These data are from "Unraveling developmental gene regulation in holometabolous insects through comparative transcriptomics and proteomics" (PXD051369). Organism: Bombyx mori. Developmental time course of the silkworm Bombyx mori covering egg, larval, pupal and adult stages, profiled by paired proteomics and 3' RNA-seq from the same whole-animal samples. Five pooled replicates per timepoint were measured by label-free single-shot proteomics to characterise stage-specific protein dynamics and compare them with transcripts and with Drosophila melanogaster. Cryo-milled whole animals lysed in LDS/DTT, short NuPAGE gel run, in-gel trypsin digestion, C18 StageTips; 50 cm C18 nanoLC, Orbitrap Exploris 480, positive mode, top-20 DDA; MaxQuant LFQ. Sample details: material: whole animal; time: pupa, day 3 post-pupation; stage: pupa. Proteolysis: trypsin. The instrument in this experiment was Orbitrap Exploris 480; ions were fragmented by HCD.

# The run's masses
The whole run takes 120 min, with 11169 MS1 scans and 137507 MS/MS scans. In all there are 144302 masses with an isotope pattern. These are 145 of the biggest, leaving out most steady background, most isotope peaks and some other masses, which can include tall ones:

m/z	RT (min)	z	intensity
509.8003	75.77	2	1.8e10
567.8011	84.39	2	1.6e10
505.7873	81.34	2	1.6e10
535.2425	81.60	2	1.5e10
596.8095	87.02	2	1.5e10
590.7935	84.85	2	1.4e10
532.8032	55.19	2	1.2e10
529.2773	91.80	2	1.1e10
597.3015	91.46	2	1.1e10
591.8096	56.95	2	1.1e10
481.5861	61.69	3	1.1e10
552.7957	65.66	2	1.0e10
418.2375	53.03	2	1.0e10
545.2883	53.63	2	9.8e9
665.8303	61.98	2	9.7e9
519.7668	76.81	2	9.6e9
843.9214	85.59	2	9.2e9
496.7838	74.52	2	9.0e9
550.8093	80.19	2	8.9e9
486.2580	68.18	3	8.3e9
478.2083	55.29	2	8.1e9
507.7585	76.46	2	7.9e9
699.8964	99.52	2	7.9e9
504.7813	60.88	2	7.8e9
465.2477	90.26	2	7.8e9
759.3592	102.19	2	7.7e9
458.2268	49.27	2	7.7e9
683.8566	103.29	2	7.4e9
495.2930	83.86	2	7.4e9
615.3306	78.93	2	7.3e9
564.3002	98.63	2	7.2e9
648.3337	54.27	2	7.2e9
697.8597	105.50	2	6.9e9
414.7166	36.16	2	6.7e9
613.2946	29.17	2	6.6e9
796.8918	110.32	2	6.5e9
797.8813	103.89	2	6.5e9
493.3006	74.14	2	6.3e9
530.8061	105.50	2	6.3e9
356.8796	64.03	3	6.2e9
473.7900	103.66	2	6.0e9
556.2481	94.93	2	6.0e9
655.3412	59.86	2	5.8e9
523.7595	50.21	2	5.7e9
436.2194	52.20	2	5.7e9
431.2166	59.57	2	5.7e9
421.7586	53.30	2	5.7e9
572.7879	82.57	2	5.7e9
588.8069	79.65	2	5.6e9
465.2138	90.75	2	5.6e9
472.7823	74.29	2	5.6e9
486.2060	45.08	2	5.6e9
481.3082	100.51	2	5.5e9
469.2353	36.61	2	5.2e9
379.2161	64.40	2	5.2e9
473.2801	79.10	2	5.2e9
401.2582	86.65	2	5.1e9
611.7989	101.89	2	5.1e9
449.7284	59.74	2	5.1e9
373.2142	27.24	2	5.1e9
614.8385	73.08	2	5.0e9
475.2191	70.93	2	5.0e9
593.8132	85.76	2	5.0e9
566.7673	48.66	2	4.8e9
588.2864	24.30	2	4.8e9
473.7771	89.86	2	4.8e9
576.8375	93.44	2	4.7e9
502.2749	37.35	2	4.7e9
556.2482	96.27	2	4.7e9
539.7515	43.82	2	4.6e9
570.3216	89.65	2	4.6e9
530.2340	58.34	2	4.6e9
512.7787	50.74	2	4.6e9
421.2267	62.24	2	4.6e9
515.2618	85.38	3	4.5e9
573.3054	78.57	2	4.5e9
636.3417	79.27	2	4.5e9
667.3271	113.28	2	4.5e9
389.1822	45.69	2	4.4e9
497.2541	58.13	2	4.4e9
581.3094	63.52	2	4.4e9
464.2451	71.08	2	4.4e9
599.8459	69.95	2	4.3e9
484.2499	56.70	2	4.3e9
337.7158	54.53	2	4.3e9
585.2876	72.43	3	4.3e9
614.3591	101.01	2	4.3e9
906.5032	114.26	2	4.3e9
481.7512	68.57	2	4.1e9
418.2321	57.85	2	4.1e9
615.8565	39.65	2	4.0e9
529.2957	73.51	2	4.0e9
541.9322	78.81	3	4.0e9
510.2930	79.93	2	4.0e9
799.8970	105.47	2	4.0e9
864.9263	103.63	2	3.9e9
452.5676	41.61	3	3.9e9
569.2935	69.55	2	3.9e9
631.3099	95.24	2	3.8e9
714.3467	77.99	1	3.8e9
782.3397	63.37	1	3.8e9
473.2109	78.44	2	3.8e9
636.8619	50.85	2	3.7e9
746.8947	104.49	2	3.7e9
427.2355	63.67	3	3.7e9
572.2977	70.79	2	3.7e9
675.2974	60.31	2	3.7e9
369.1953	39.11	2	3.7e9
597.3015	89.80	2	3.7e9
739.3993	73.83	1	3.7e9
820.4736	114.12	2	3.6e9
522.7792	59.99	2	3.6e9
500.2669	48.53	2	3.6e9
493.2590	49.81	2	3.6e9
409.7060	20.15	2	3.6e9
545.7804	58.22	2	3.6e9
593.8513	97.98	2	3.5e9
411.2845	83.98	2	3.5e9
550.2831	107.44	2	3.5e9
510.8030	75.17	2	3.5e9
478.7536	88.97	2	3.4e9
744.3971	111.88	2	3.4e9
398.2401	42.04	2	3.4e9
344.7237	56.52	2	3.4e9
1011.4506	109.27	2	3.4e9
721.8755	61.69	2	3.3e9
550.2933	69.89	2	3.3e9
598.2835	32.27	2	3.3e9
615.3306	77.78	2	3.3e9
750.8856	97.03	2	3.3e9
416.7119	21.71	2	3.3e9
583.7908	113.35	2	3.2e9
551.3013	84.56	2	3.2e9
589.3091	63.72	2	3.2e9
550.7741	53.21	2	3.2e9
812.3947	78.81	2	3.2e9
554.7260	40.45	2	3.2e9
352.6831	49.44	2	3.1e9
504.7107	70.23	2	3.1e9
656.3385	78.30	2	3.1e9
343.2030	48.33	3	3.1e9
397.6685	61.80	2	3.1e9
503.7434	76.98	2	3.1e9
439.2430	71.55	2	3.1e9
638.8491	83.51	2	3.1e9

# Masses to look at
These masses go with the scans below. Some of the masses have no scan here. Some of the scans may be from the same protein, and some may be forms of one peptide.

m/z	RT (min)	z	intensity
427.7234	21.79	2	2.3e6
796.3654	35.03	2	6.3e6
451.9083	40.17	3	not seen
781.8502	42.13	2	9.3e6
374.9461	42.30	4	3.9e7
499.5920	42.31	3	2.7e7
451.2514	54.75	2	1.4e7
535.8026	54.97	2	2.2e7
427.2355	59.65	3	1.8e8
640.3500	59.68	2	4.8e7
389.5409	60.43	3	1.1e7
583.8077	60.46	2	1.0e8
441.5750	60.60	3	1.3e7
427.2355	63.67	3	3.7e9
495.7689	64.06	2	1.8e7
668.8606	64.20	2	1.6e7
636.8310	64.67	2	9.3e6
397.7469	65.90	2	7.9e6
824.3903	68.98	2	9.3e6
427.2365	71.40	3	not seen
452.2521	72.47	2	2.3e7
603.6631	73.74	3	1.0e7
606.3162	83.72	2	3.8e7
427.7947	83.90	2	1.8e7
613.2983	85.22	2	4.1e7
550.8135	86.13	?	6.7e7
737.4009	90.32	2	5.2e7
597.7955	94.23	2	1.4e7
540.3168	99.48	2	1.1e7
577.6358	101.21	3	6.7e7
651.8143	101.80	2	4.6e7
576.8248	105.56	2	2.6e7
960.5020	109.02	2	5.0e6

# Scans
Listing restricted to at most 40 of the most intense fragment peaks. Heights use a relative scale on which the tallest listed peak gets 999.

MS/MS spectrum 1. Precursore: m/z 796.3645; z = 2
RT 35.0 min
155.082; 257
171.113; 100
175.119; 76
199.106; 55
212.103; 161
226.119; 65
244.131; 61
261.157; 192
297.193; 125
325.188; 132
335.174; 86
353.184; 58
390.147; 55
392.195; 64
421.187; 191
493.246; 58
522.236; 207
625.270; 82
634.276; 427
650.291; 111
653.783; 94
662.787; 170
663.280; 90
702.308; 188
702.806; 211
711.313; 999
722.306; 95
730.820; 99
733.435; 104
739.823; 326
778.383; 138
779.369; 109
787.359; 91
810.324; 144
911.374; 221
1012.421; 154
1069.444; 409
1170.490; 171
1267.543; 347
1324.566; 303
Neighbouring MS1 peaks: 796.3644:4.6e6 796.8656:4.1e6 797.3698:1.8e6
Interpreted peaks: 261.157 = y2 +NK, 421.187 = y3 +C(cam), 522.236 = y4 +T, 650.291 = y5 +Q, 810.324 = y6 +C(cam), 911.374 = y7 +T, 1012.421 = y8 +T, 1069.444 = y9 +G, 1170.490 = y10 +T, 1267.543 = y11 +P, 634.276 = y11++, 1324.566 = y12 +G, 662.787 = y12++, 711.313 = y13++ +P, 739.823 = y14++ +G, 171.113 = b2 +LG, 325.188 = b4 +PG, 244.131 = y2-NH3, 625.270 = y11-H2O++, 653.783 = y12-H2O++, 702.308 = y13-H2O++, 702.806 = y13-NH3++, 730.820 = y14-H2O++, 297.193 = a4, 787.359 = prec-H2O++, 155.082 = GP internal, 199.106 = PT internal, 212.103 = GPG internal, 353.184 = PGPT internal, 390.147 = TC(cam)Q internal
Possible sequences: {"LGPGPTGTTC(cam)QTC(cam)NK": "almost certain"}
Source protein: LITAF domain-containing protein (A0A8R2HMM2)

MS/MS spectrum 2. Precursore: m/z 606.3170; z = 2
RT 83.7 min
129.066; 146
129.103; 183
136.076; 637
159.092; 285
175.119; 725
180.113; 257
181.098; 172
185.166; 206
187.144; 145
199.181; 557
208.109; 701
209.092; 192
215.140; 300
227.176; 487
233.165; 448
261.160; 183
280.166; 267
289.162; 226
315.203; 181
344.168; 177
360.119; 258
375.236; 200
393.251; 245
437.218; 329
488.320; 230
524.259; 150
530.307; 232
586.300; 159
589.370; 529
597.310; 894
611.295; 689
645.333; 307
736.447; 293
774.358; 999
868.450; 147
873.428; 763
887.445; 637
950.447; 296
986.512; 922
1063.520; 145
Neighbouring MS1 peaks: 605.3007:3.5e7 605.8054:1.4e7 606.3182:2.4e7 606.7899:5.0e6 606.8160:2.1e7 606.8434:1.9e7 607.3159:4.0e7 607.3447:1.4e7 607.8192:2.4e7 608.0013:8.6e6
Interpreted peaks: 175.119 = y1 +R, 524.259 = y3 +YW, 611.295 = y4 +S, 774.358 = y5 +Y, 887.445 = y6 +L, 986.512 = y7 +V, 208.109 = b2-H2O, 209.092 = b2-NH3, 597.310 = prec-H2O++, 136.076 = Y immonium, 159.092 = W immonium
Possible sequences: {"QPVLYSYWR": "almost certain"}
Source protein: Glutathione S-transferase 4 (692997, Q2I0J4)

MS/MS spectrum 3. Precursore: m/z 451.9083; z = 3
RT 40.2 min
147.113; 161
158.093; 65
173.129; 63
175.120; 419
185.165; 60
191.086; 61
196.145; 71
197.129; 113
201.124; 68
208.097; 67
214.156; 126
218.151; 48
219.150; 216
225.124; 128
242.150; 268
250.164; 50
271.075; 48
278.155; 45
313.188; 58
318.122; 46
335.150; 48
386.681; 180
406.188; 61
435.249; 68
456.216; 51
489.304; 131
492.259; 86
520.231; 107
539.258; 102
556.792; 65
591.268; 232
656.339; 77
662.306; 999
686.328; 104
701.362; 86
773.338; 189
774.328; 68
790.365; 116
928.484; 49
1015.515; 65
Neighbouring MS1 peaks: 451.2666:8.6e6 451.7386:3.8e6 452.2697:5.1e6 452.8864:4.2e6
Interpreted peaks: 147.113 = y1 +K, 701.362 = y6, 928.484 = y9 +GGL, 1015.515 = y10 +S, 556.792 = y11++ +P, 242.150 = b2 +QL, 225.124 = b2-NH3, 214.156 = a2
Possible sequences: {"QLPSGGLN(deam)GRPEK": "about even"}
Source protein: Geranylgeranyl transferase type-2 subunit beta (101735538, A0A8R1WEA0), if the peptide is right

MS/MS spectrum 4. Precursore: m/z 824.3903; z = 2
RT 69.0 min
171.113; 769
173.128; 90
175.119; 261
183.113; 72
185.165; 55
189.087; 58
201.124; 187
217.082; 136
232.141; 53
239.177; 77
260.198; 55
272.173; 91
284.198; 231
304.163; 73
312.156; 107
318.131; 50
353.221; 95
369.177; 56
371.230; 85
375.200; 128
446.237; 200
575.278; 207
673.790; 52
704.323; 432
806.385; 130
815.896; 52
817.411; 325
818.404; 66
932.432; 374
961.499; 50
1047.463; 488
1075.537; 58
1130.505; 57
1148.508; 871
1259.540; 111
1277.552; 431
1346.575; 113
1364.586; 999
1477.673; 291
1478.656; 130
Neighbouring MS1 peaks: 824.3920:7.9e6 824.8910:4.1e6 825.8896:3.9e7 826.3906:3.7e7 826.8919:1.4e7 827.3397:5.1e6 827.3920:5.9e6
Interpreted peaks: 175.119 = y1 +R, 304.163 = y2 +E, 375.200 = y3 +A, 446.237 = y4 +A, 575.278 = y5 +E, 704.323 = y6 +E, 817.411 = y7 +I, 932.432 = y8 +D, 1047.463 = y9 +D, 1148.508 = y10 +T, 1277.552 = y11 +E, 1364.586 = y12 +S, 1477.673 = y13 +L, 171.113 = b2 +AV, 284.198 = b3 +L, 371.230 = b4 +S, 1130.505 = y10-H2O, 1259.540 = y11-H2O, 1346.575 = y12-H2O, 673.790 = y12-H2O++, 353.221 = b4-H2O, 173.128 = LS-CO internal, 183.113 = LS-H2O internal, 189.087 = SE-CO internal, 201.124 = LS internal, 217.082 = SE internal, 318.131 = SET internal
Possible sequences: {"AVLSETDDIEEAAER": "almost certain"}
Source protein: DRBM domain-containing protein (100499494, A0A8R2M020)

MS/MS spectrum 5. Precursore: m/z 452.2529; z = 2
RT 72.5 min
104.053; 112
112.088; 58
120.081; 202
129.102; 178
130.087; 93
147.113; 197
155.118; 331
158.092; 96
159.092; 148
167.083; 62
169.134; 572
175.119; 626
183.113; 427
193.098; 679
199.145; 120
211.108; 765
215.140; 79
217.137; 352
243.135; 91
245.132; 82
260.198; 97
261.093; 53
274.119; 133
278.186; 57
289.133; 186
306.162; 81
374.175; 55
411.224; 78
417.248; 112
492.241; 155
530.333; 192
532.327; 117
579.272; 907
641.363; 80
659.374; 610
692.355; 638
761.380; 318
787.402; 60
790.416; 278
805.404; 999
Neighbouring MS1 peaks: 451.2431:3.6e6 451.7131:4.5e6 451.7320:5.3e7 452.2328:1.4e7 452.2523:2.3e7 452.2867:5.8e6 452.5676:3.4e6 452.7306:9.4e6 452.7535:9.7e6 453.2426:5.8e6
Interpreted peaks: 175.119 = y1 +R, 417.248 = y3 +LE, 530.333 = y4 +I, 659.374 = y5 +E, 790.416 = y6 +M, 245.132 = b2 +LM, 374.175 = b3 +E, 158.092 = y1-NH3, 641.363 = y5-H2O, 217.137 = a2, 104.053 = M immonium, 112.088 = R-NH3 immonium
Possible sequences: {"LMEILER": "almost certain"}
Source protein: Nuclear pore complex protein (101743073, A0A8R2AK45)

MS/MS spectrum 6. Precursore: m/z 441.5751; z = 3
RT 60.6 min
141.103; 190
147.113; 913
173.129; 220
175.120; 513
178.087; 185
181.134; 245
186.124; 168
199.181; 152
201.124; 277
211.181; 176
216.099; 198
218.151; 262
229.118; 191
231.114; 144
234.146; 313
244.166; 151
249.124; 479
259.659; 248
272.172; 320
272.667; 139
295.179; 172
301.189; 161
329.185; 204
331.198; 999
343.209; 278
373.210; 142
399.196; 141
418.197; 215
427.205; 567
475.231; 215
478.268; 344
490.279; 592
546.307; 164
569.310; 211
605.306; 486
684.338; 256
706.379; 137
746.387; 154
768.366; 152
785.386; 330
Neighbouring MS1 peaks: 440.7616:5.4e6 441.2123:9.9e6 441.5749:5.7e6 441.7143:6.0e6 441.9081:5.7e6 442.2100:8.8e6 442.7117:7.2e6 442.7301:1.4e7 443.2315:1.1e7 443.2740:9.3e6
Interpreted peaks: no ion series assigned
Possible sequences: no reliable match

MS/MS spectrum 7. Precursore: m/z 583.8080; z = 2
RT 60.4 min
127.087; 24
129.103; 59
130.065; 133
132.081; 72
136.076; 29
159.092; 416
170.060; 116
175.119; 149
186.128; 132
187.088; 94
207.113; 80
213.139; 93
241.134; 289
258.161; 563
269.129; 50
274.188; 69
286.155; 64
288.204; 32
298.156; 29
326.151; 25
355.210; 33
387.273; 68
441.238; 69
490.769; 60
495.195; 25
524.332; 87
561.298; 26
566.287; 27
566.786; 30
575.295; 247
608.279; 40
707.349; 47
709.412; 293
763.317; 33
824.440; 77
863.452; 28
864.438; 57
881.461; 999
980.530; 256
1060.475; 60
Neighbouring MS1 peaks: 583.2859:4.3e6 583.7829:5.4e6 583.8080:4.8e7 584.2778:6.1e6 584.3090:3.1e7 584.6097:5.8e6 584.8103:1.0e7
Interpreted peaks: 175.119 = y1 +R, 274.188 = y2 +V, 387.273 = y3 +I, 524.332 = y4 +H, 824.440 = y7 +NGE, 881.461 = y8 +G, 441.238 = y8++, 980.530 = y9 +V, 490.769 = y9++, 286.155 = b2 +WV, 863.452 = y8-H2O, 864.438 = y8-NH3, 763.317 = b7-NH3, 258.161 = a2, 575.295 = prec-NH3++, 159.092 = W immonium
Possible sequences: {"WVGNGEHIVR": "almost certain"}
Source protein: Uncharacterized protein (A0A8R1WFA7)

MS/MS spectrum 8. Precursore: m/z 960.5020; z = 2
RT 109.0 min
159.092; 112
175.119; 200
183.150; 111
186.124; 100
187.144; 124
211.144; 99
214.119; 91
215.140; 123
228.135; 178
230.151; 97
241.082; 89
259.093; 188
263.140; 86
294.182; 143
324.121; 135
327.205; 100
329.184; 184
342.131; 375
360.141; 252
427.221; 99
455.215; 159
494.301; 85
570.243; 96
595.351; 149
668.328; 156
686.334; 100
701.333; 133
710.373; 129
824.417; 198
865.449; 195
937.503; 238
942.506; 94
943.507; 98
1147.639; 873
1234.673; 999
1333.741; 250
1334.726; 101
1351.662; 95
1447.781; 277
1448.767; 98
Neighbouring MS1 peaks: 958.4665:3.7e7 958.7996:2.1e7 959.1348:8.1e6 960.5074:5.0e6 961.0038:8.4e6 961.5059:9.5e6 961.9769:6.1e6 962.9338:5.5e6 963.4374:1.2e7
Interpreted peaks: 294.182 = y2 +FK, 494.301 = y4 +SI, 595.351 = y5 +T, 710.373 = y6 +D, 824.417 = y7 +N, 937.503 = y8 +L, 1147.639 = y10 +PI, 1234.673 = y11 +S, 1333.741 = y12 +V, 1447.781 = y13 +N, 259.093 = b2 +EE, 360.141 = b3 +T, 686.334 = b6 +LNV, 241.082 = b2-H2O, 342.131 = b3-H2O, 455.215 = b4-H2O, 570.243 = b5-NH3, 668.328 = b6-H2O, 183.150 = PI-CO internal, 186.124 = NV-CO internal, 187.144 = TL-CO internal, 211.144 = PI internal, 214.119 = NV internal, 215.140 = TL internal, 228.135 = LN internal, 327.205 = LNV internal, 329.184 = TLN internal
Possible sequences: {"EETLNVSPILNDTSIFK": "almost certain"}
Source protein: Nuclear pore complex protein (101743073, A0A8R2AK45)

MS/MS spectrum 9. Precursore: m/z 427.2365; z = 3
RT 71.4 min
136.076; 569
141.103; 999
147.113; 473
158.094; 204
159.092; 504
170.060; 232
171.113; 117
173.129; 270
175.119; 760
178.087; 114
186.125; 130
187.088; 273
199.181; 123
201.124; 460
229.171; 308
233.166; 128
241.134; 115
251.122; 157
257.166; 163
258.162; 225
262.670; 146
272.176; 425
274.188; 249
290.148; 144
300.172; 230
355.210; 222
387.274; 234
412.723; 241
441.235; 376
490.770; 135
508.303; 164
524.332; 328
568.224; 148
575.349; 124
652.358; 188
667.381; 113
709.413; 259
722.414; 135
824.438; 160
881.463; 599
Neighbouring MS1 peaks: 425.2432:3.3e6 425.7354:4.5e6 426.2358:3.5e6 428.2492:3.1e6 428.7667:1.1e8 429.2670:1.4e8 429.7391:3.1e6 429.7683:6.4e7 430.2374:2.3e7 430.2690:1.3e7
Against scan 7, the neutral mass is about 113.09 Da heavier. Recurring here: scan 7's y1, y2, y3, y4, y7, y8, y8++ and y9++.
Interpreted peaks: 175.119 = y1 +R, 274.188 = y2 +V, 387.274 = y3 +I, 524.332 = y4 +H, 262.670 = y4++, 824.438 = y7 +NGE, 412.723 = y7++, 881.463 = y8 +G, 441.235 = y8++, 490.770 = y9++ +V, 300.172 = b2 +LW, 158.094 = y1-NH3, 272.176 = a2, 159.092 = W immonium
Possible sequences: {"LWVGNGEHIVR": "almost certain"}
Source protein: Uncharacterized protein (A0A8R1WFA7)

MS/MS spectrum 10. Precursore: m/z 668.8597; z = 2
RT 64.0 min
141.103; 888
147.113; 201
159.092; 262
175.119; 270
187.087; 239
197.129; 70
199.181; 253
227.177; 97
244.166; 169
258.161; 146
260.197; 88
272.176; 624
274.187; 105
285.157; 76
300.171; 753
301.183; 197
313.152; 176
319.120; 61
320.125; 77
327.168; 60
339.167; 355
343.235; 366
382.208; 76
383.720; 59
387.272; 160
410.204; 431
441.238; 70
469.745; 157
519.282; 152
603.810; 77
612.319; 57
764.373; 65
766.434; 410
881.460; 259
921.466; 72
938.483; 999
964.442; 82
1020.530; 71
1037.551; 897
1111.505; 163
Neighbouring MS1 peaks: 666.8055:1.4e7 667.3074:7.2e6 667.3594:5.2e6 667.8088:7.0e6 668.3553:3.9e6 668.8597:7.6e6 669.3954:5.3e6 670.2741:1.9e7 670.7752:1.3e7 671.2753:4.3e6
Compared with scan 9, the neutral mass is about 57.02 Da heavier. The peaks in common include scan 9's b2, y1, y2 and y3. Moved by the same mass, divided by the ion's charge: that scan's y7 to 881.460, y7++ to 441.238, y8 to 938.483, y8++ to 469.745, y9++ to 519.282.
Interpreted peaks: 175.119 = y1 +R, 274.187 = y2 +V, 387.272 = y3 +I, 881.460 = y7, 441.238 = y7++, 938.483 = y8 +G, 469.745 = y8++, 1037.551 = y9 +V, 519.282 = y9++, 612.319 = y10++ +W, 300.171 = b2 +LW, 1020.530 = y9-NH3, 603.810 = y10-NH3++, 272.176 = a2, 159.092 = W immonium
Possible sequences: {"LWVGNGEH(cam)IVR": "about even", "LWVGNGE(cam)HIVR": "less likely"}
These differ only in where the modification sits.
Source protein: Uncharacterized protein (A0A8R1WFA7), if the peptide is right

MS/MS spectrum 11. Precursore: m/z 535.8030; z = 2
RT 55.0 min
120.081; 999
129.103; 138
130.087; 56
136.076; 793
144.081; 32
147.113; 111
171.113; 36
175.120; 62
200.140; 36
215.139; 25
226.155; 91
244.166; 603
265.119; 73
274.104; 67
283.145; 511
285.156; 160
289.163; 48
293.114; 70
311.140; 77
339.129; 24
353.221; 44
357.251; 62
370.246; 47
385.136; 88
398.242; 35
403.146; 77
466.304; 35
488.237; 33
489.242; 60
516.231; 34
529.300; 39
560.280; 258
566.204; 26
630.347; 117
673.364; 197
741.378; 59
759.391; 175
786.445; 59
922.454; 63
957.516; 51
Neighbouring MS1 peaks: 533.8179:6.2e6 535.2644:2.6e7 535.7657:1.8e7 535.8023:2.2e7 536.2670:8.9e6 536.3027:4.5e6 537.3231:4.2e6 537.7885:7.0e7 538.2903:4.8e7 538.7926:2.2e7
Interpreted peaks: 175.120 = y1 +R, 289.163 = y2 +N, 489.242 = y4 +AE, 560.280 = y5 +A, 673.364 = y6 +I, 786.445 = y7 +L, 957.516 = y9 +GN, 171.113 = b2 +LG, 285.156 = b3 +N, 398.242 = b4 +L, 370.246 = a4
Possible sequences: {"LGNLIAAENR": "almost certain"}
Source protein: Nuclear pore complex protein (101743073, A0A8R2AK45)

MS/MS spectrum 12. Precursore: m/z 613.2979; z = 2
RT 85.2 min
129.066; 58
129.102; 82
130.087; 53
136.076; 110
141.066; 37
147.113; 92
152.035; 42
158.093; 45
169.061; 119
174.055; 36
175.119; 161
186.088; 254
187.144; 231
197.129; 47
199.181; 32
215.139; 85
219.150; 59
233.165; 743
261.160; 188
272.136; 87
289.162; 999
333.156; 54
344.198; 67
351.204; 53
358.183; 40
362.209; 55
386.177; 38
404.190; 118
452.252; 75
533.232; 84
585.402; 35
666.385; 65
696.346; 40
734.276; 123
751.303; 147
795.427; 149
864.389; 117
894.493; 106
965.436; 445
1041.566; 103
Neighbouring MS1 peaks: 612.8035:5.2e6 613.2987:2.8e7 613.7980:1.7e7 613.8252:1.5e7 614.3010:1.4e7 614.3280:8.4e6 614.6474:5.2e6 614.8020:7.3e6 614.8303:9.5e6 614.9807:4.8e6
Interpreted peaks: 175.119 = y1 +R, 289.162 = y2 +N, 404.190 = y3 +D, 533.232 = y4 +E, 751.303 = y5 +W(diox), 864.389 = y6 +L, 965.436 = y7 +T, 261.160 = b2 +FI, 362.209 = b3 +T, 158.093 = y1-NH3, 272.136 = y2-NH3, 386.177 = y3-H2O, 734.276 = y5-NH3, 344.198 = b3-H2O, 233.165 = a2, 187.144 = IT-CO internal, 197.129 = IT-H2O internal, 215.139 = IT internal
Possible sequences: {"FITLW(diox)EDNR": "highly likely"}
Source protein: Uncharacterized protein (A0A8R1WFA7)

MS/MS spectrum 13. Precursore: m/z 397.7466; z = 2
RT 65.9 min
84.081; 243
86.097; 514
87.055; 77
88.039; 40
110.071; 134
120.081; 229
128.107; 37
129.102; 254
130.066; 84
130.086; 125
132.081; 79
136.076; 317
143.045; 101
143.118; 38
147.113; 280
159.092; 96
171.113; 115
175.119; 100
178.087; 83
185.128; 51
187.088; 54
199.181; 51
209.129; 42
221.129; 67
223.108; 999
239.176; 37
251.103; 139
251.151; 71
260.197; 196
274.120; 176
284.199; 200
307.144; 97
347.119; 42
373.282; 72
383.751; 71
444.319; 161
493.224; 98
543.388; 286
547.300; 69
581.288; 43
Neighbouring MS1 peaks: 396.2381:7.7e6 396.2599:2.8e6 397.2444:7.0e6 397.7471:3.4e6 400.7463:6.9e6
Interpreted peaks: 147.113 = y1 +K, 260.197 = y2 +L, 373.282 = y3 +L, 444.319 = y4 +A, 543.388 = y5 +V, 251.103 = b2 +SY, 129.102 = y1-H2O, 130.086 = y1-NH3, 223.108 = a2, 143.118 = VA-CO internal, 171.113 = VA internal, 185.128 = AL internal, 284.199 = VAL internal, 84.081 = K-NH3 immonium, 86.097 = L/I immonium, 136.076 = Y immonium
Possible sequences: {"SYVALLK isolated at M+1": "almost certain"}
Source protein: DRBM domain-containing protein (100499494, A0A8R2M020)

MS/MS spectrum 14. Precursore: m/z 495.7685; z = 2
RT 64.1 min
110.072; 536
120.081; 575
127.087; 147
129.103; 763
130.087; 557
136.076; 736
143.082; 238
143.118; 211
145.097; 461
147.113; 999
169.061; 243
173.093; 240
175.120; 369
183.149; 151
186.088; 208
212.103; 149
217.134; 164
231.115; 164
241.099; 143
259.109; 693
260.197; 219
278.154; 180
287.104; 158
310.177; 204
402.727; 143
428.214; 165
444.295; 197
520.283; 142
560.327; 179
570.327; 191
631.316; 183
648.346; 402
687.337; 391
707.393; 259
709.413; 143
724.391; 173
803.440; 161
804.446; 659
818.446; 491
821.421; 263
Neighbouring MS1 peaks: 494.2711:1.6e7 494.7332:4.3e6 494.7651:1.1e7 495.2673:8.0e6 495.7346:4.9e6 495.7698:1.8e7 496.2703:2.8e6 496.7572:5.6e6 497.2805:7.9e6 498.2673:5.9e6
Interpreted peaks: 147.113 = y1 +K, 278.154 = y2 +M, 520.283 = y4 +EL, 648.346 = y5 +Q, 818.446 = y7 +GI, 173.093 = b2 +AT, 129.103 = y1-H2O, 130.087 = y1-NH3, 631.316 = y5-NH3, 212.103 = b3-H2O, 145.097 = a2, 428.214 = GIQE internal
Possible sequences: {"ATGIQELMK": "almost certain"}
Source protein: ABC transporter domain-containing protein (A0A8R2M624)

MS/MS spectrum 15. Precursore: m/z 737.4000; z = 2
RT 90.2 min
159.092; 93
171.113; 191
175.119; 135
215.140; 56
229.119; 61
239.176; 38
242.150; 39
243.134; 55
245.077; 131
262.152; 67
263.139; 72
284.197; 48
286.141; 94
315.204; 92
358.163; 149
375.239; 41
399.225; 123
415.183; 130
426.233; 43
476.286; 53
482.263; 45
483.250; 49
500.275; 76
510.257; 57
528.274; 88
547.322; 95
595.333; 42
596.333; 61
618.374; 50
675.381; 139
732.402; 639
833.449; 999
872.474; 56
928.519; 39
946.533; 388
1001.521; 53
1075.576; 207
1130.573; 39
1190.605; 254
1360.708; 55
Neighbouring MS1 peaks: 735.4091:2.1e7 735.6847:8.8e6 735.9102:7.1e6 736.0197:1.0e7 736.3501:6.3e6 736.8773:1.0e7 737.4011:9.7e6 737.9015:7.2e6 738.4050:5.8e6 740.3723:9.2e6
Interpreted peaks: 175.119 = y1 +R, 262.152 = y2 +S, 375.239 = y3 +I, 476.286 = y4 +T, 547.322 = y5 +A, 675.381 = y7 +GA, 732.402 = y8 +G, 833.449 = y9 +T, 946.533 = y10 +L, 1075.576 = y11 +E, 1190.605 = y12 +D, 1360.708 = y14 +GL, 171.113 = b2 +LG, 284.197 = b3 +L, 399.225 = b4 +D, 528.274 = b5 +E, 928.519 = y10-H2O, 510.257 = b5-H2O, 500.275 = a5, 215.140 = LT internal, 229.119 = LD internal, 243.134 = EL internal, 245.077 = DE internal, 286.141 = GLD internal, 358.163 = LDE internal, 415.183 = GLDE internal
Possible sequences: {"LGLDELTGGAATISR": "almost certain"}
Source protein: Aquaporin AQP-Bom3 (aqp, B9ZZR0)

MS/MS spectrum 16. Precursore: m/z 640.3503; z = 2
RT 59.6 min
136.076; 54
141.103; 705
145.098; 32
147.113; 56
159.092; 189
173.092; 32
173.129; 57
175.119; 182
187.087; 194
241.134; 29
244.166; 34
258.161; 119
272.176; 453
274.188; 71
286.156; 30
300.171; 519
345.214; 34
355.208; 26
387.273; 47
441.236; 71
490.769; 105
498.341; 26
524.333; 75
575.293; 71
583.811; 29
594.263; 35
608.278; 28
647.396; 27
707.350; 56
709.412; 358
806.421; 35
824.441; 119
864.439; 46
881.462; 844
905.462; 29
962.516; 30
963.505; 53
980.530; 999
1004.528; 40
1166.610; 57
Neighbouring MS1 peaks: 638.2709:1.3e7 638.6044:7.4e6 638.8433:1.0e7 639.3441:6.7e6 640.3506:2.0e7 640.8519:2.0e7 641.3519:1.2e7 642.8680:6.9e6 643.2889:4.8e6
The same neutral mass as scan 9, at another charge, but 12 min earlier. The peaks in common include scan 9's y1, y2, y3, y4, y7, y8, y8++ and y9++.
Interpreted peaks: 175.119 = y1 +R, 274.188 = y2 +V, 387.273 = y3 +I, 524.333 = y4 +H, 824.441 = y7 +NGE, 881.462 = y8 +G, 441.236 = y8++, 980.530 = y9 +V, 490.769 = y9++, 1166.610 = y10 +W, 583.811 = y10++, 300.171 = b2 +LW, 864.439 = y8-NH3, 962.516 = y9-H2O, 963.505 = y9-NH3, 575.293 = y10-NH3++, 272.176 = a2, 258.161 = WV-CO internal, 286.156 = WV internal, 159.092 = W immonium
Possible sequences: {"LWVGNGEHIVR": "almost certain"}
Source protein: Uncharacterized protein (A0A8R1WFA7)

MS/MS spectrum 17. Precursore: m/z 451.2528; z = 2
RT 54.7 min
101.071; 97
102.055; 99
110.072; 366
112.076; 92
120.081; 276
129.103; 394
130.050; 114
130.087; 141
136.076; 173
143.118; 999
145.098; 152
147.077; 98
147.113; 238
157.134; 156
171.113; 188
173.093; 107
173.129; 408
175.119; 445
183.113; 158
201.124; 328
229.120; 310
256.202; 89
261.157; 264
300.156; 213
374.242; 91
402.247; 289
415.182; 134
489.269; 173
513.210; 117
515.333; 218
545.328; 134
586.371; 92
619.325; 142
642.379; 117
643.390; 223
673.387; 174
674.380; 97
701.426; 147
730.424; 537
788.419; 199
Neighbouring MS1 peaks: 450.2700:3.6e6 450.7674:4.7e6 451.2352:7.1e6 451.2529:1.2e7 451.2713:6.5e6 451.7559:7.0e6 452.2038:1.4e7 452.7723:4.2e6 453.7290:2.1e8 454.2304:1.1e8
Interpreted peaks: 147.113 = y1 +K, 261.157 = y2 +N, 374.242 = y3 +I, 489.269 = y4 +D, 673.387 = y6 +AI, 788.419 = y7 +D, 229.120 = b2 +LD, 300.156 = b3 +A, 129.103 = y1-H2O, 130.087 = y1-NH3, 201.124 = a2, 415.182 = DAID internal
Possible sequences: {"LDAIDINK": "almost certain"}
Source protein: Geranylgeranyl transferase type-2 subunit beta (101735538, A0A8R1WEA0)

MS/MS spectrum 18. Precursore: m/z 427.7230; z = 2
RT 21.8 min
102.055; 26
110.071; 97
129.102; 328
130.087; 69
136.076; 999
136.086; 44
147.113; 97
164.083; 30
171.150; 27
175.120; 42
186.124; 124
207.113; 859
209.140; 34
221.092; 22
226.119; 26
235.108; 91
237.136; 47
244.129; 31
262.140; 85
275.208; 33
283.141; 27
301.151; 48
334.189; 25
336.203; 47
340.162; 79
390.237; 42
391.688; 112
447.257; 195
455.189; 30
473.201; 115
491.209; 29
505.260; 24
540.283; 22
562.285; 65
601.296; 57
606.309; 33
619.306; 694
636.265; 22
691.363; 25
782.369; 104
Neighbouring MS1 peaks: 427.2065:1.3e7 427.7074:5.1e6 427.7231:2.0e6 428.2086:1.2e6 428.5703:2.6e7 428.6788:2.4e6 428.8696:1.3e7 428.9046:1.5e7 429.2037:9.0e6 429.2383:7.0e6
Interpreted peaks: no ion series assigned
Possible sequences: not identified

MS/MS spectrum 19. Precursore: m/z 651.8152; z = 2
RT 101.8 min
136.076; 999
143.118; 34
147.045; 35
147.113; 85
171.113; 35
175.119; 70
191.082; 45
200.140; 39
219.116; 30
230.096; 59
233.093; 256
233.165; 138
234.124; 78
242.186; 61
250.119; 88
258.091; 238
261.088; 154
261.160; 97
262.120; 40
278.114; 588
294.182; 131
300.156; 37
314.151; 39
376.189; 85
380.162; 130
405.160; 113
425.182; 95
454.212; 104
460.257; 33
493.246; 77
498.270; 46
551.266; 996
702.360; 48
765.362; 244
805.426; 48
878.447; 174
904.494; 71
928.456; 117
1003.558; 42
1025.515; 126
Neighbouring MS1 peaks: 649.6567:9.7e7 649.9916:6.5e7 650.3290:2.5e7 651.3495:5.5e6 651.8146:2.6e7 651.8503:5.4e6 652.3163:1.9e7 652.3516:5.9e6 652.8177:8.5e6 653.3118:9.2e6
Interpreted peaks: 147.113 = y1 +K, 294.182 = y2 +F, 454.212 = y3 +C(cam), 551.266 = y4 +P, 765.362 = y6 +DV, 878.447 = y7 +L, 1025.515 = y8 +F, 278.114 = b2 +YN, 425.182 = b3 +F, 261.088 = b2-NH3, 250.119 = a2, 230.096 = PC(cam)-CO internal, 233.165 = FL-CO internal, 234.124 = NF-CO internal, 258.091 = PC(cam) internal, 261.160 = FL internal, 262.120 = NF internal, 376.189 = FLD internal, 405.160 = PC(cam)F internal, 136.076 = Y immonium
Possible sequences: {"YNFLDVPC(cam)FK": "almost certain"}
Source protein: Mannose-P-dolichol utilization defect 1 protein homolog (692905, Q2F5W2)

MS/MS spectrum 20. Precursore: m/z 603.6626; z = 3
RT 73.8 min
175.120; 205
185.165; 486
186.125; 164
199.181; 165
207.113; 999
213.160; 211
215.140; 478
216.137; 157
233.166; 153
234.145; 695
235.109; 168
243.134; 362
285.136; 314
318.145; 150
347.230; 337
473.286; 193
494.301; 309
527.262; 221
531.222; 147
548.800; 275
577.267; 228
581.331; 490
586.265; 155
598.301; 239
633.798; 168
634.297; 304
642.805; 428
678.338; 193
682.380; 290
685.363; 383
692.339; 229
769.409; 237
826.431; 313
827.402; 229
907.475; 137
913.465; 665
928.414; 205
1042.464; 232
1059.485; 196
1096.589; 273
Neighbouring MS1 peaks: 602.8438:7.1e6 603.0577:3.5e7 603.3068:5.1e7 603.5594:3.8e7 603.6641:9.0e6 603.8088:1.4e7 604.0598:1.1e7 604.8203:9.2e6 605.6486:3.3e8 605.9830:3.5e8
Interpreted peaks: 175.120 = y1 +R, 473.286 = y4 +LGQ, 685.363 = y6 +PD, 1096.589 = y9 +PWK, 548.800 = y9++, 213.160 = b2 +LV, 185.165 = a2
Possible sequences: {"LVETTPAPWKPDLGQR isolated at M+1": "more likely than not"}
Source protein: DRBM domain-containing protein (100499494, A0A8R2M020), if the peptide is right

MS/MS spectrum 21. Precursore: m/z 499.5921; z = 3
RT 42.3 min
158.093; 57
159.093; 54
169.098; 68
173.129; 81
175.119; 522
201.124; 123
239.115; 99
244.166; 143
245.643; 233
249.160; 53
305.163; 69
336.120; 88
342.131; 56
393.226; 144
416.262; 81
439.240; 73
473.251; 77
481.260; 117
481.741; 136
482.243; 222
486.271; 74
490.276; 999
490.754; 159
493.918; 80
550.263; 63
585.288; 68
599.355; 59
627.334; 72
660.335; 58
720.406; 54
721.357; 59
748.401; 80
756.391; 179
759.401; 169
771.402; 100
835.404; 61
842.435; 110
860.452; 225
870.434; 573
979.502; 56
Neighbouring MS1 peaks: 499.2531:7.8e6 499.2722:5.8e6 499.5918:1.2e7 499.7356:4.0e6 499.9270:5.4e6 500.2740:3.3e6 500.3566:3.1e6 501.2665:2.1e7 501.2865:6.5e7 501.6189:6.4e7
Interpreted peaks: 175.119 = y1 +R, 393.226 = y3 +AF, 490.276 = y4 +P, 245.643 = y4++, 756.391 = b6, 870.434 = b7 +N, 158.093 = y1-NH3, 305.163 = y2-NH3, 473.251 = y4-NH3, 201.124 = a2, 842.435 = a7, 493.918 = prec-NH3+++, 169.098 = PA internal
Possible sequences: {"IDRELENHPAFR": "almost certain"}
Source protein: Glutathione S-transferase 4 (692997, Q2I0J4)

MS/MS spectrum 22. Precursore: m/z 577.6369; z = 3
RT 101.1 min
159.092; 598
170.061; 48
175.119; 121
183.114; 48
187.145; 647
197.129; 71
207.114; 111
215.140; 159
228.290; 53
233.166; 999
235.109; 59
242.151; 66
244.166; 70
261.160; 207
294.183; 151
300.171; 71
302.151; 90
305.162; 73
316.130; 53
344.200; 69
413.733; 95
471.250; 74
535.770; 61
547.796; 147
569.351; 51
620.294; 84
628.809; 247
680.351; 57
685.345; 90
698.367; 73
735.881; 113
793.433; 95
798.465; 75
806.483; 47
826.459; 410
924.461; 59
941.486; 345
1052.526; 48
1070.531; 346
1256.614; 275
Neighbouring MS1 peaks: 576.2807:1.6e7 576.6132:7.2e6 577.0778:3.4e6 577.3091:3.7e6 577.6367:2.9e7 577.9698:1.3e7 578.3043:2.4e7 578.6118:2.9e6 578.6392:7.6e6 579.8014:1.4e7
Interpreted peaks: 294.183 = y2 +FK, 826.459 = y6, 413.733 = y6++, 941.486 = y7 +D, 471.250 = y7++, 1070.531 = y8 +E, 535.770 = y8++, 1256.614 = y9 +W, 628.809 = y9++, 685.345 = y10++ +L, 735.881 = y11++ +T, 261.160 = b2 +FI, 924.461 = y7-NH3, 1052.526 = y8-H2O, 620.294 = y9-NH3++, 344.200 = b3-H2O, 233.166 = a2, 187.145 = IT-CO internal, 197.129 = IT-H2O internal, 215.140 = IT internal, 300.171 = LW internal, 316.130 = WE internal, 159.092 = W immonium
Possible sequences: {"FITLWEDNRVYFK": "almost certain"}
Source protein: Uncharacterized protein (A0A8R1WFA7)

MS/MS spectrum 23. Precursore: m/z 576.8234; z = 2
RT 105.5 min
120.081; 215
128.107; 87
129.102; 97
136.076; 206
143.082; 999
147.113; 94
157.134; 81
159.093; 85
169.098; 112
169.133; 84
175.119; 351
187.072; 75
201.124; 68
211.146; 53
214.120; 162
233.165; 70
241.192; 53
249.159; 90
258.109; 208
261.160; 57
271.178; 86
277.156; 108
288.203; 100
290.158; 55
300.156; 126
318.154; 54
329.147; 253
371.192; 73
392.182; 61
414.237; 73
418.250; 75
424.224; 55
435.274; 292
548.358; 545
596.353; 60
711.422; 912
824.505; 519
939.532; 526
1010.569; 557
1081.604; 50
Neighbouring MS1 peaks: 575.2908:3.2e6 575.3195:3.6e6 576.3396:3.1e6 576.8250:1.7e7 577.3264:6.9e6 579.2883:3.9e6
Interpreted peaks: 175.119 = y1 +R, 288.203 = y2 +L, 435.274 = y3 +F, 548.358 = y4 +L, 711.422 = y5 +Y, 824.505 = y6 +L, 939.532 = y7 +D, 1010.569 = y8 +A, 1081.604 = y9 +A, 143.082 = b2 +AA, 214.120 = b3 +A, 329.147 = b4 +D, 271.178 = y2-NH3, 418.250 = y3-NH3, 424.224 = b5-H2O, 187.072 = AD internal, 233.165 = LF-CO internal, 249.159 = LY-CO internal, 258.109 = AAD internal, 261.160 = LF internal, 277.156 = LY internal, 300.156 = ADL internal, 371.192 = AADL internal, 392.182 = DLY internal, 120.081 = F immonium, 136.076 = Y immonium
Possible sequences: {"AAADLYLFLR": "almost certain"}
Source protein: DRBM domain-containing protein (100499494, A0A8R2M020)

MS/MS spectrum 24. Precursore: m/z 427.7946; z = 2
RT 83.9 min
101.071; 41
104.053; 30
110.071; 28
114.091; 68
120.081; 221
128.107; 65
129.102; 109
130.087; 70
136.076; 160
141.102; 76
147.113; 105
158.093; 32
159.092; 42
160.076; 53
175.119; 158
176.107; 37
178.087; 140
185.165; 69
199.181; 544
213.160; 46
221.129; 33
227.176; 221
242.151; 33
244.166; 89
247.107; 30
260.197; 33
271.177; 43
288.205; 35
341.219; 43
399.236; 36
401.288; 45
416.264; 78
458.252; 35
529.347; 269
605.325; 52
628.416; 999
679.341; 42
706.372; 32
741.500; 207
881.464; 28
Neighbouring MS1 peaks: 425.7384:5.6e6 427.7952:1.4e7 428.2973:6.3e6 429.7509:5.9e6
Interpreted peaks: 175.119 = y1 +R, 288.205 = y2 +L, 416.264 = y3 +Q, 529.347 = y4 +L, 628.416 = y5 +V, 741.500 = y6 +I, 227.176 = b2 +II, 158.093 = y1-NH3, 271.177 = y2-NH3, 399.236 = y3-NH3, 199.181 = a2, 185.165 = IV-CO internal, 213.160 = IV internal, 242.151 = LQ internal, 341.219 = VLQ internal, 101.071 = Q immonium
Possible sequences: {"IIVLQLR": "almost certain"}
Source protein: Proteasome assembly chaperone 2 (101742273, A0A8R2AKR2)

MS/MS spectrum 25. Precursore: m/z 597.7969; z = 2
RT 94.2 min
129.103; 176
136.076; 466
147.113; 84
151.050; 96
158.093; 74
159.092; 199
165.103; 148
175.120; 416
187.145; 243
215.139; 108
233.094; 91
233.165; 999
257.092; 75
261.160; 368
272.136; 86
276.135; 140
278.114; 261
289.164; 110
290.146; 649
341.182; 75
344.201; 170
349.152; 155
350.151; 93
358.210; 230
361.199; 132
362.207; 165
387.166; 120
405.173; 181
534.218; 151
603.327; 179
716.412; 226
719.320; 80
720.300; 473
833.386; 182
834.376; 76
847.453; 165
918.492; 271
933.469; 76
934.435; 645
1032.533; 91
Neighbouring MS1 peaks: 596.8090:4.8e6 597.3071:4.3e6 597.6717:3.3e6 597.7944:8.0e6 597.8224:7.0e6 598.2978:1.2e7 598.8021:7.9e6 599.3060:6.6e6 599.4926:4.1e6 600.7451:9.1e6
Against scan 12, the neutral mass is about 31.00 Da lighter. Shared peaks include scan 12's b2, b3 and y1. Moved by the same mass: that scan's y5 to 720.300, y6 to 833.386, y7 to 934.435.
Interpreted peaks: 175.120 = y1 +R, 290.146 = y2 +N(deam), 405.173 = y3 +D, 534.218 = y4 +E, 720.300 = y5 +W, 833.386 = y6 +L, 934.435 = y7 +T, 261.160 = b2 +FI, 362.207 = b3 +T, 158.093 = y1-NH3, 272.136 = y2-H2O, 387.166 = y3-H2O, 344.201 = b3-H2O, 233.165 = a2, 187.145 = IT-CO internal, 215.139 = IT internal, 159.092 = W immonium
Possible sequences: {"FITLWEDN(deam)R": "almost certain"}
Source protein: Uncharacterized protein (A0A8R1WFA7)

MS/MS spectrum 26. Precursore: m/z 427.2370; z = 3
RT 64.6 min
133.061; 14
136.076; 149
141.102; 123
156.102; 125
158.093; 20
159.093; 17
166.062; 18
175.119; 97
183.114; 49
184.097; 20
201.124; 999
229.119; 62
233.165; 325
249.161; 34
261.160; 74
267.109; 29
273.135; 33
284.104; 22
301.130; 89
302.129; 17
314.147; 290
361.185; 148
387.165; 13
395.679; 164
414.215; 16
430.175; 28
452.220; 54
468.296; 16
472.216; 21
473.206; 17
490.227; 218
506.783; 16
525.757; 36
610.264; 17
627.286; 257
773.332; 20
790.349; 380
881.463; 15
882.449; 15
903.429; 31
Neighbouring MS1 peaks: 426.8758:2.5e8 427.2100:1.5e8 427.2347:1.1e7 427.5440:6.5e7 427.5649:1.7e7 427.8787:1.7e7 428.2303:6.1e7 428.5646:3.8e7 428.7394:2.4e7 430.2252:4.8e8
Interpreted peaks: 175.119 = y1 +R, 881.463 = y8, 158.093 = y1-NH3, 159.093 = W immonium
Possible sequences: {"LWVGNGEHIVR": "about even"}
Source protein: Uncharacterized protein (A0A8R1WFA7), if the peptide is right
Looks chimeric with: DIFIYHEGER/3 at m/z 426.88, with 229.119 = b2, 361.185 = y3, 490.227 = y4, 627.286 = y5, 790.349 = y6, 903.429 = y7

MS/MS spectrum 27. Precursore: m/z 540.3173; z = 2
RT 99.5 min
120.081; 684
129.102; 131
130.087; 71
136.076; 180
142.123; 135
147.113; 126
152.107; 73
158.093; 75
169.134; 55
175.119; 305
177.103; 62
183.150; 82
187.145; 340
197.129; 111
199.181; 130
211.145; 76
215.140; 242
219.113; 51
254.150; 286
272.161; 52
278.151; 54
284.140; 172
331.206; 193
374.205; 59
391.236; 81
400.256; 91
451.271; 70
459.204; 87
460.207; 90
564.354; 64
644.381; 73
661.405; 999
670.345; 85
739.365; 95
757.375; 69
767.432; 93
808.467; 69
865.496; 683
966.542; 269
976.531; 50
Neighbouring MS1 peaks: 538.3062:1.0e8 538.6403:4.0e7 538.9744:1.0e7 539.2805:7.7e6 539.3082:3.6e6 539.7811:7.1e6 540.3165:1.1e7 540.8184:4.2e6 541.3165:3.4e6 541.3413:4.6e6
Interpreted peaks: 175.119 = y1 +R, 451.271 = y3 +YL, 564.354 = y4 +L, 661.405 = y5 +P, 331.206 = y5++, 808.467 = y6 +F, 865.496 = y7 +G, 966.542 = y8 +T, 215.140 = b2 +LT, 272.161 = b3 +G, 158.093 = y1-NH3, 644.381 = y5-NH3, 197.129 = b2-H2O, 254.150 = b3-H2O, 187.145 = a2, 183.150 = PL-CO internal, 211.145 = PL internal, 120.081 = F immonium, 136.076 = Y immonium
Possible sequences: {"LTGFPLYLR": "almost certain"}
Source protein: ABC transporter domain-containing protein (A0A8R2M624)

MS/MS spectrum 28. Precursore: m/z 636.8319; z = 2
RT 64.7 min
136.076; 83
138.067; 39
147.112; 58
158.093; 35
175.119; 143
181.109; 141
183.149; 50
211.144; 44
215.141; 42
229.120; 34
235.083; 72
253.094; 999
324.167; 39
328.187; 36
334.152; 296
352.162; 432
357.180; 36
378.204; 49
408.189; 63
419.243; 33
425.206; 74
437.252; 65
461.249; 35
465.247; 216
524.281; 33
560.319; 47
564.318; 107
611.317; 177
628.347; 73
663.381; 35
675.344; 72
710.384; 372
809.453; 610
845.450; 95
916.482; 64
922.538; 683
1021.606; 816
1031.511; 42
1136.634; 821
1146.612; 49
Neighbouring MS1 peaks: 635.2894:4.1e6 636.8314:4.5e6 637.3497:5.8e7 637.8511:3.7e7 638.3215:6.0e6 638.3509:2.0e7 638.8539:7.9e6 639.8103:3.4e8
Interpreted peaks: 175.119 = y1 +R, 461.249 = y5, 560.319 = y6 +V, 675.344 = y7 +D, 845.450 = y9 +GI, 916.482 = y10 +A, 1031.511 = y11 +D, 357.180 = b4, 158.093 = y1-NH3
Possible sequences: {"AGLDAGIDVGASAR": "highly likely"}
Source protein: Nuclear pore complex protein (101743073, A0A8R2AK45)
Looks chimeric with: HDVIVVSVSYR/2 at m/z 637.35, with 253.094 = b2, 352.162 = b3, 465.247 = b4, 524.281 = y4, 564.318 = b5, 611.317 = y5, 663.381 = b6, 710.384 = y6, 809.453 = y7, 922.538 = y8, 1021.606 = y9, 1136.634 = y10

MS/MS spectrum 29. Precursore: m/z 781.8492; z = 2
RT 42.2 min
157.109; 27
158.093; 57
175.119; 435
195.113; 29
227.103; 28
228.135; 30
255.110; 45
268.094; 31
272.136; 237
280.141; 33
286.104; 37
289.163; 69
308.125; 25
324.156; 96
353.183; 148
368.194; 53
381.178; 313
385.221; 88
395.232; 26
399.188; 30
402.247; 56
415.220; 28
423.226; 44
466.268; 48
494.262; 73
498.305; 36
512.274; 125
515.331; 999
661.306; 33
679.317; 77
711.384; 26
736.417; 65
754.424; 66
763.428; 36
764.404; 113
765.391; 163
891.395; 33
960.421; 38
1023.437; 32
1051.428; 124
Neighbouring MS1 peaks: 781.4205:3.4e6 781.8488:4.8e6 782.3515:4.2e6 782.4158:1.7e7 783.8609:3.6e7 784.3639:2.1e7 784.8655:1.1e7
Interpreted peaks: 415.220 = y4, 512.274 = y5 +P, 280.141 = b3 +AAH, 679.317 = b7, 891.395 = b9 +PD, 1051.428 = b10 +C(cam), 494.262 = y5-H2O, 661.306 = b7-H2O, 1023.437 = a10
Possible sequences: {"AAHPSSQPDC(cam)PPEVA": "highly likely"}
Source protein: Glutathione S-transferase 4 (692997, Q2I0J4)

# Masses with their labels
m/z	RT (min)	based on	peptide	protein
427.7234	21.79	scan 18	unknown	-
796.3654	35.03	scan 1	LGPGPTGTTC(cam)QTC(cam)NK	LITAF domain-containing protein (A0A8R2HMM2)
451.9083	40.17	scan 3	QLPSGGLN(deam)GRPEK (uncertain)	Geranylgeranyl transferase type-2 subunit beta (A0A8R1WEA0), if the peptide is right
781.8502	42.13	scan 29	AAHPSSQPDC(cam)PPEVA	Glutathione S-transferase 4 (Q2I0J4)
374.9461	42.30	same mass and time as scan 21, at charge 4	IDRELENHPAFR	Glutathione S-transferase 4 (Q2I0J4)
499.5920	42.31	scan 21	IDRELENHPAFR	Glutathione S-transferase 4 (Q2I0J4)
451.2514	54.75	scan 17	LDAIDINK	Geranylgeranyl transferase type-2 subunit beta (A0A8R1WEA0)
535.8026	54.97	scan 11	LGNLIAAENR	Nuclear pore complex protein (A0A8R2AK45)
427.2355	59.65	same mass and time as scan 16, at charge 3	LWVGNGEHIVR	Uncharacterized protein (A0A8R1WFA7)
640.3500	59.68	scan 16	LWVGNGEHIVR	Uncharacterized protein (A0A8R1WFA7)
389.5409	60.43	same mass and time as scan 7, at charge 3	WVGNGEHIVR	Uncharacterized protein (A0A8R1WFA7)
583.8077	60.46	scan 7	WVGNGEHIVR	Uncharacterized protein (A0A8R1WFA7)
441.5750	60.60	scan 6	unknown	-
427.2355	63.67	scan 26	LWVGNGEHIVR (uncertain)	Uncharacterized protein (A0A8R1WFA7), if the peptide is right
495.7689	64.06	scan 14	ATGIQELMK	ABC transporter domain-containing protein (A0A8R2M624)
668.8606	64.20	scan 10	LWVGNGEH(cam)IVR (uncertain)	Uncharacterized protein (A0A8R1WFA7), if the peptide is right
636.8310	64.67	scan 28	AGLDAGIDVGASAR	Nuclear pore complex protein (A0A8R2AK45)
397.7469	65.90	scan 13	SYVALLK isolated at M+1	DRBM domain-containing protein (A0A8R2M020)
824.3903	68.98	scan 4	AVLSETDDIEEAAER	DRBM domain-containing protein (A0A8R2M020)
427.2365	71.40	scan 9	LWVGNGEHIVR	Uncharacterized protein (A0A8R1WFA7)
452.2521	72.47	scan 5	LMEILER	Nuclear pore complex protein (A0A8R2AK45)
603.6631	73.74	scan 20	LVETTPAPWKPDLGQR isolated at M+1 (uncertain)	DRBM domain-containing protein (A0A8R2M020), if the peptide is right
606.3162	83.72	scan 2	QPVLYSYWR	Glutathione S-transferase 4 (Q2I0J4)
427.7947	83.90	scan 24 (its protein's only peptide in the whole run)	IIVLQLR	Proteasome assembly chaperone 2 (A0A8R2AKR2) (rests on one peptide)
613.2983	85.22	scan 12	FITLW(diox)EDNR	Uncharacterized protein (A0A8R1WFA7)
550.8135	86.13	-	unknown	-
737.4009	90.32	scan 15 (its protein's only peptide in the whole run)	LGLDELTGGAATISR	aqp (rests on one peptide)
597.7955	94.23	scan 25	FITLWEDN(deam)R	Uncharacterized protein (A0A8R1WFA7)
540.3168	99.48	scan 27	LTGFPLYLR	ABC transporter domain-containing protein (A0A8R2M624)
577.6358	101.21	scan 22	FITLWEDNRVYFK	Uncharacterized protein (A0A8R1WFA7)
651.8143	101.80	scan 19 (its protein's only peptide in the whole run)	YNFLDVPC(cam)FK	Mannose-P-dolichol utilization defect 1 protein homolog (Q2F5W2) (rests on one peptide)
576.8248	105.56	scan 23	AAADLYLFLR	DRBM domain-containing protein (A0A8R2M020)
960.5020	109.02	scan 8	EETLNVSPILNDTSIFK	Nuclear pore complex protein (A0A8R2AK45)

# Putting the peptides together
- Scans 2, 21 and 29: 3 peptides of Glutathione S-transferase 4 (692997, Q2I0J4). These scans cover residues 4-12 and 188-214 of its 215 residues.
- Scans 4, 13 and 23: 3 peptides of DRBM domain-containing protein (100499494, A0A8R2M020). These scans cover residues 108-114, 166-175 and 265-279 of its 340 residues. Scan 20 may belong here too.
- Scans 5, 8, 11 and 28: 4 peptides of Nuclear pore complex protein (101743073, A0A8R2AK45). These scans cover residues 27-43, 534-547, 790-799 and 810-816 of its 838 residues.
- Scans 7, 9, 12, 16, 22 and 25: 4 peptides of Uncharacterized protein (A0A8R1WFA7). These scans cover residues 84-94 and 151-163 of its 264 residues. Scans 10 and 26 may belong here too.
- Scans 14 and 27: 2 peptides of ABC transporter domain-containing protein (A0A8R2M624). These scans cover residues 248-256 and 820-828 of its 1639 residues.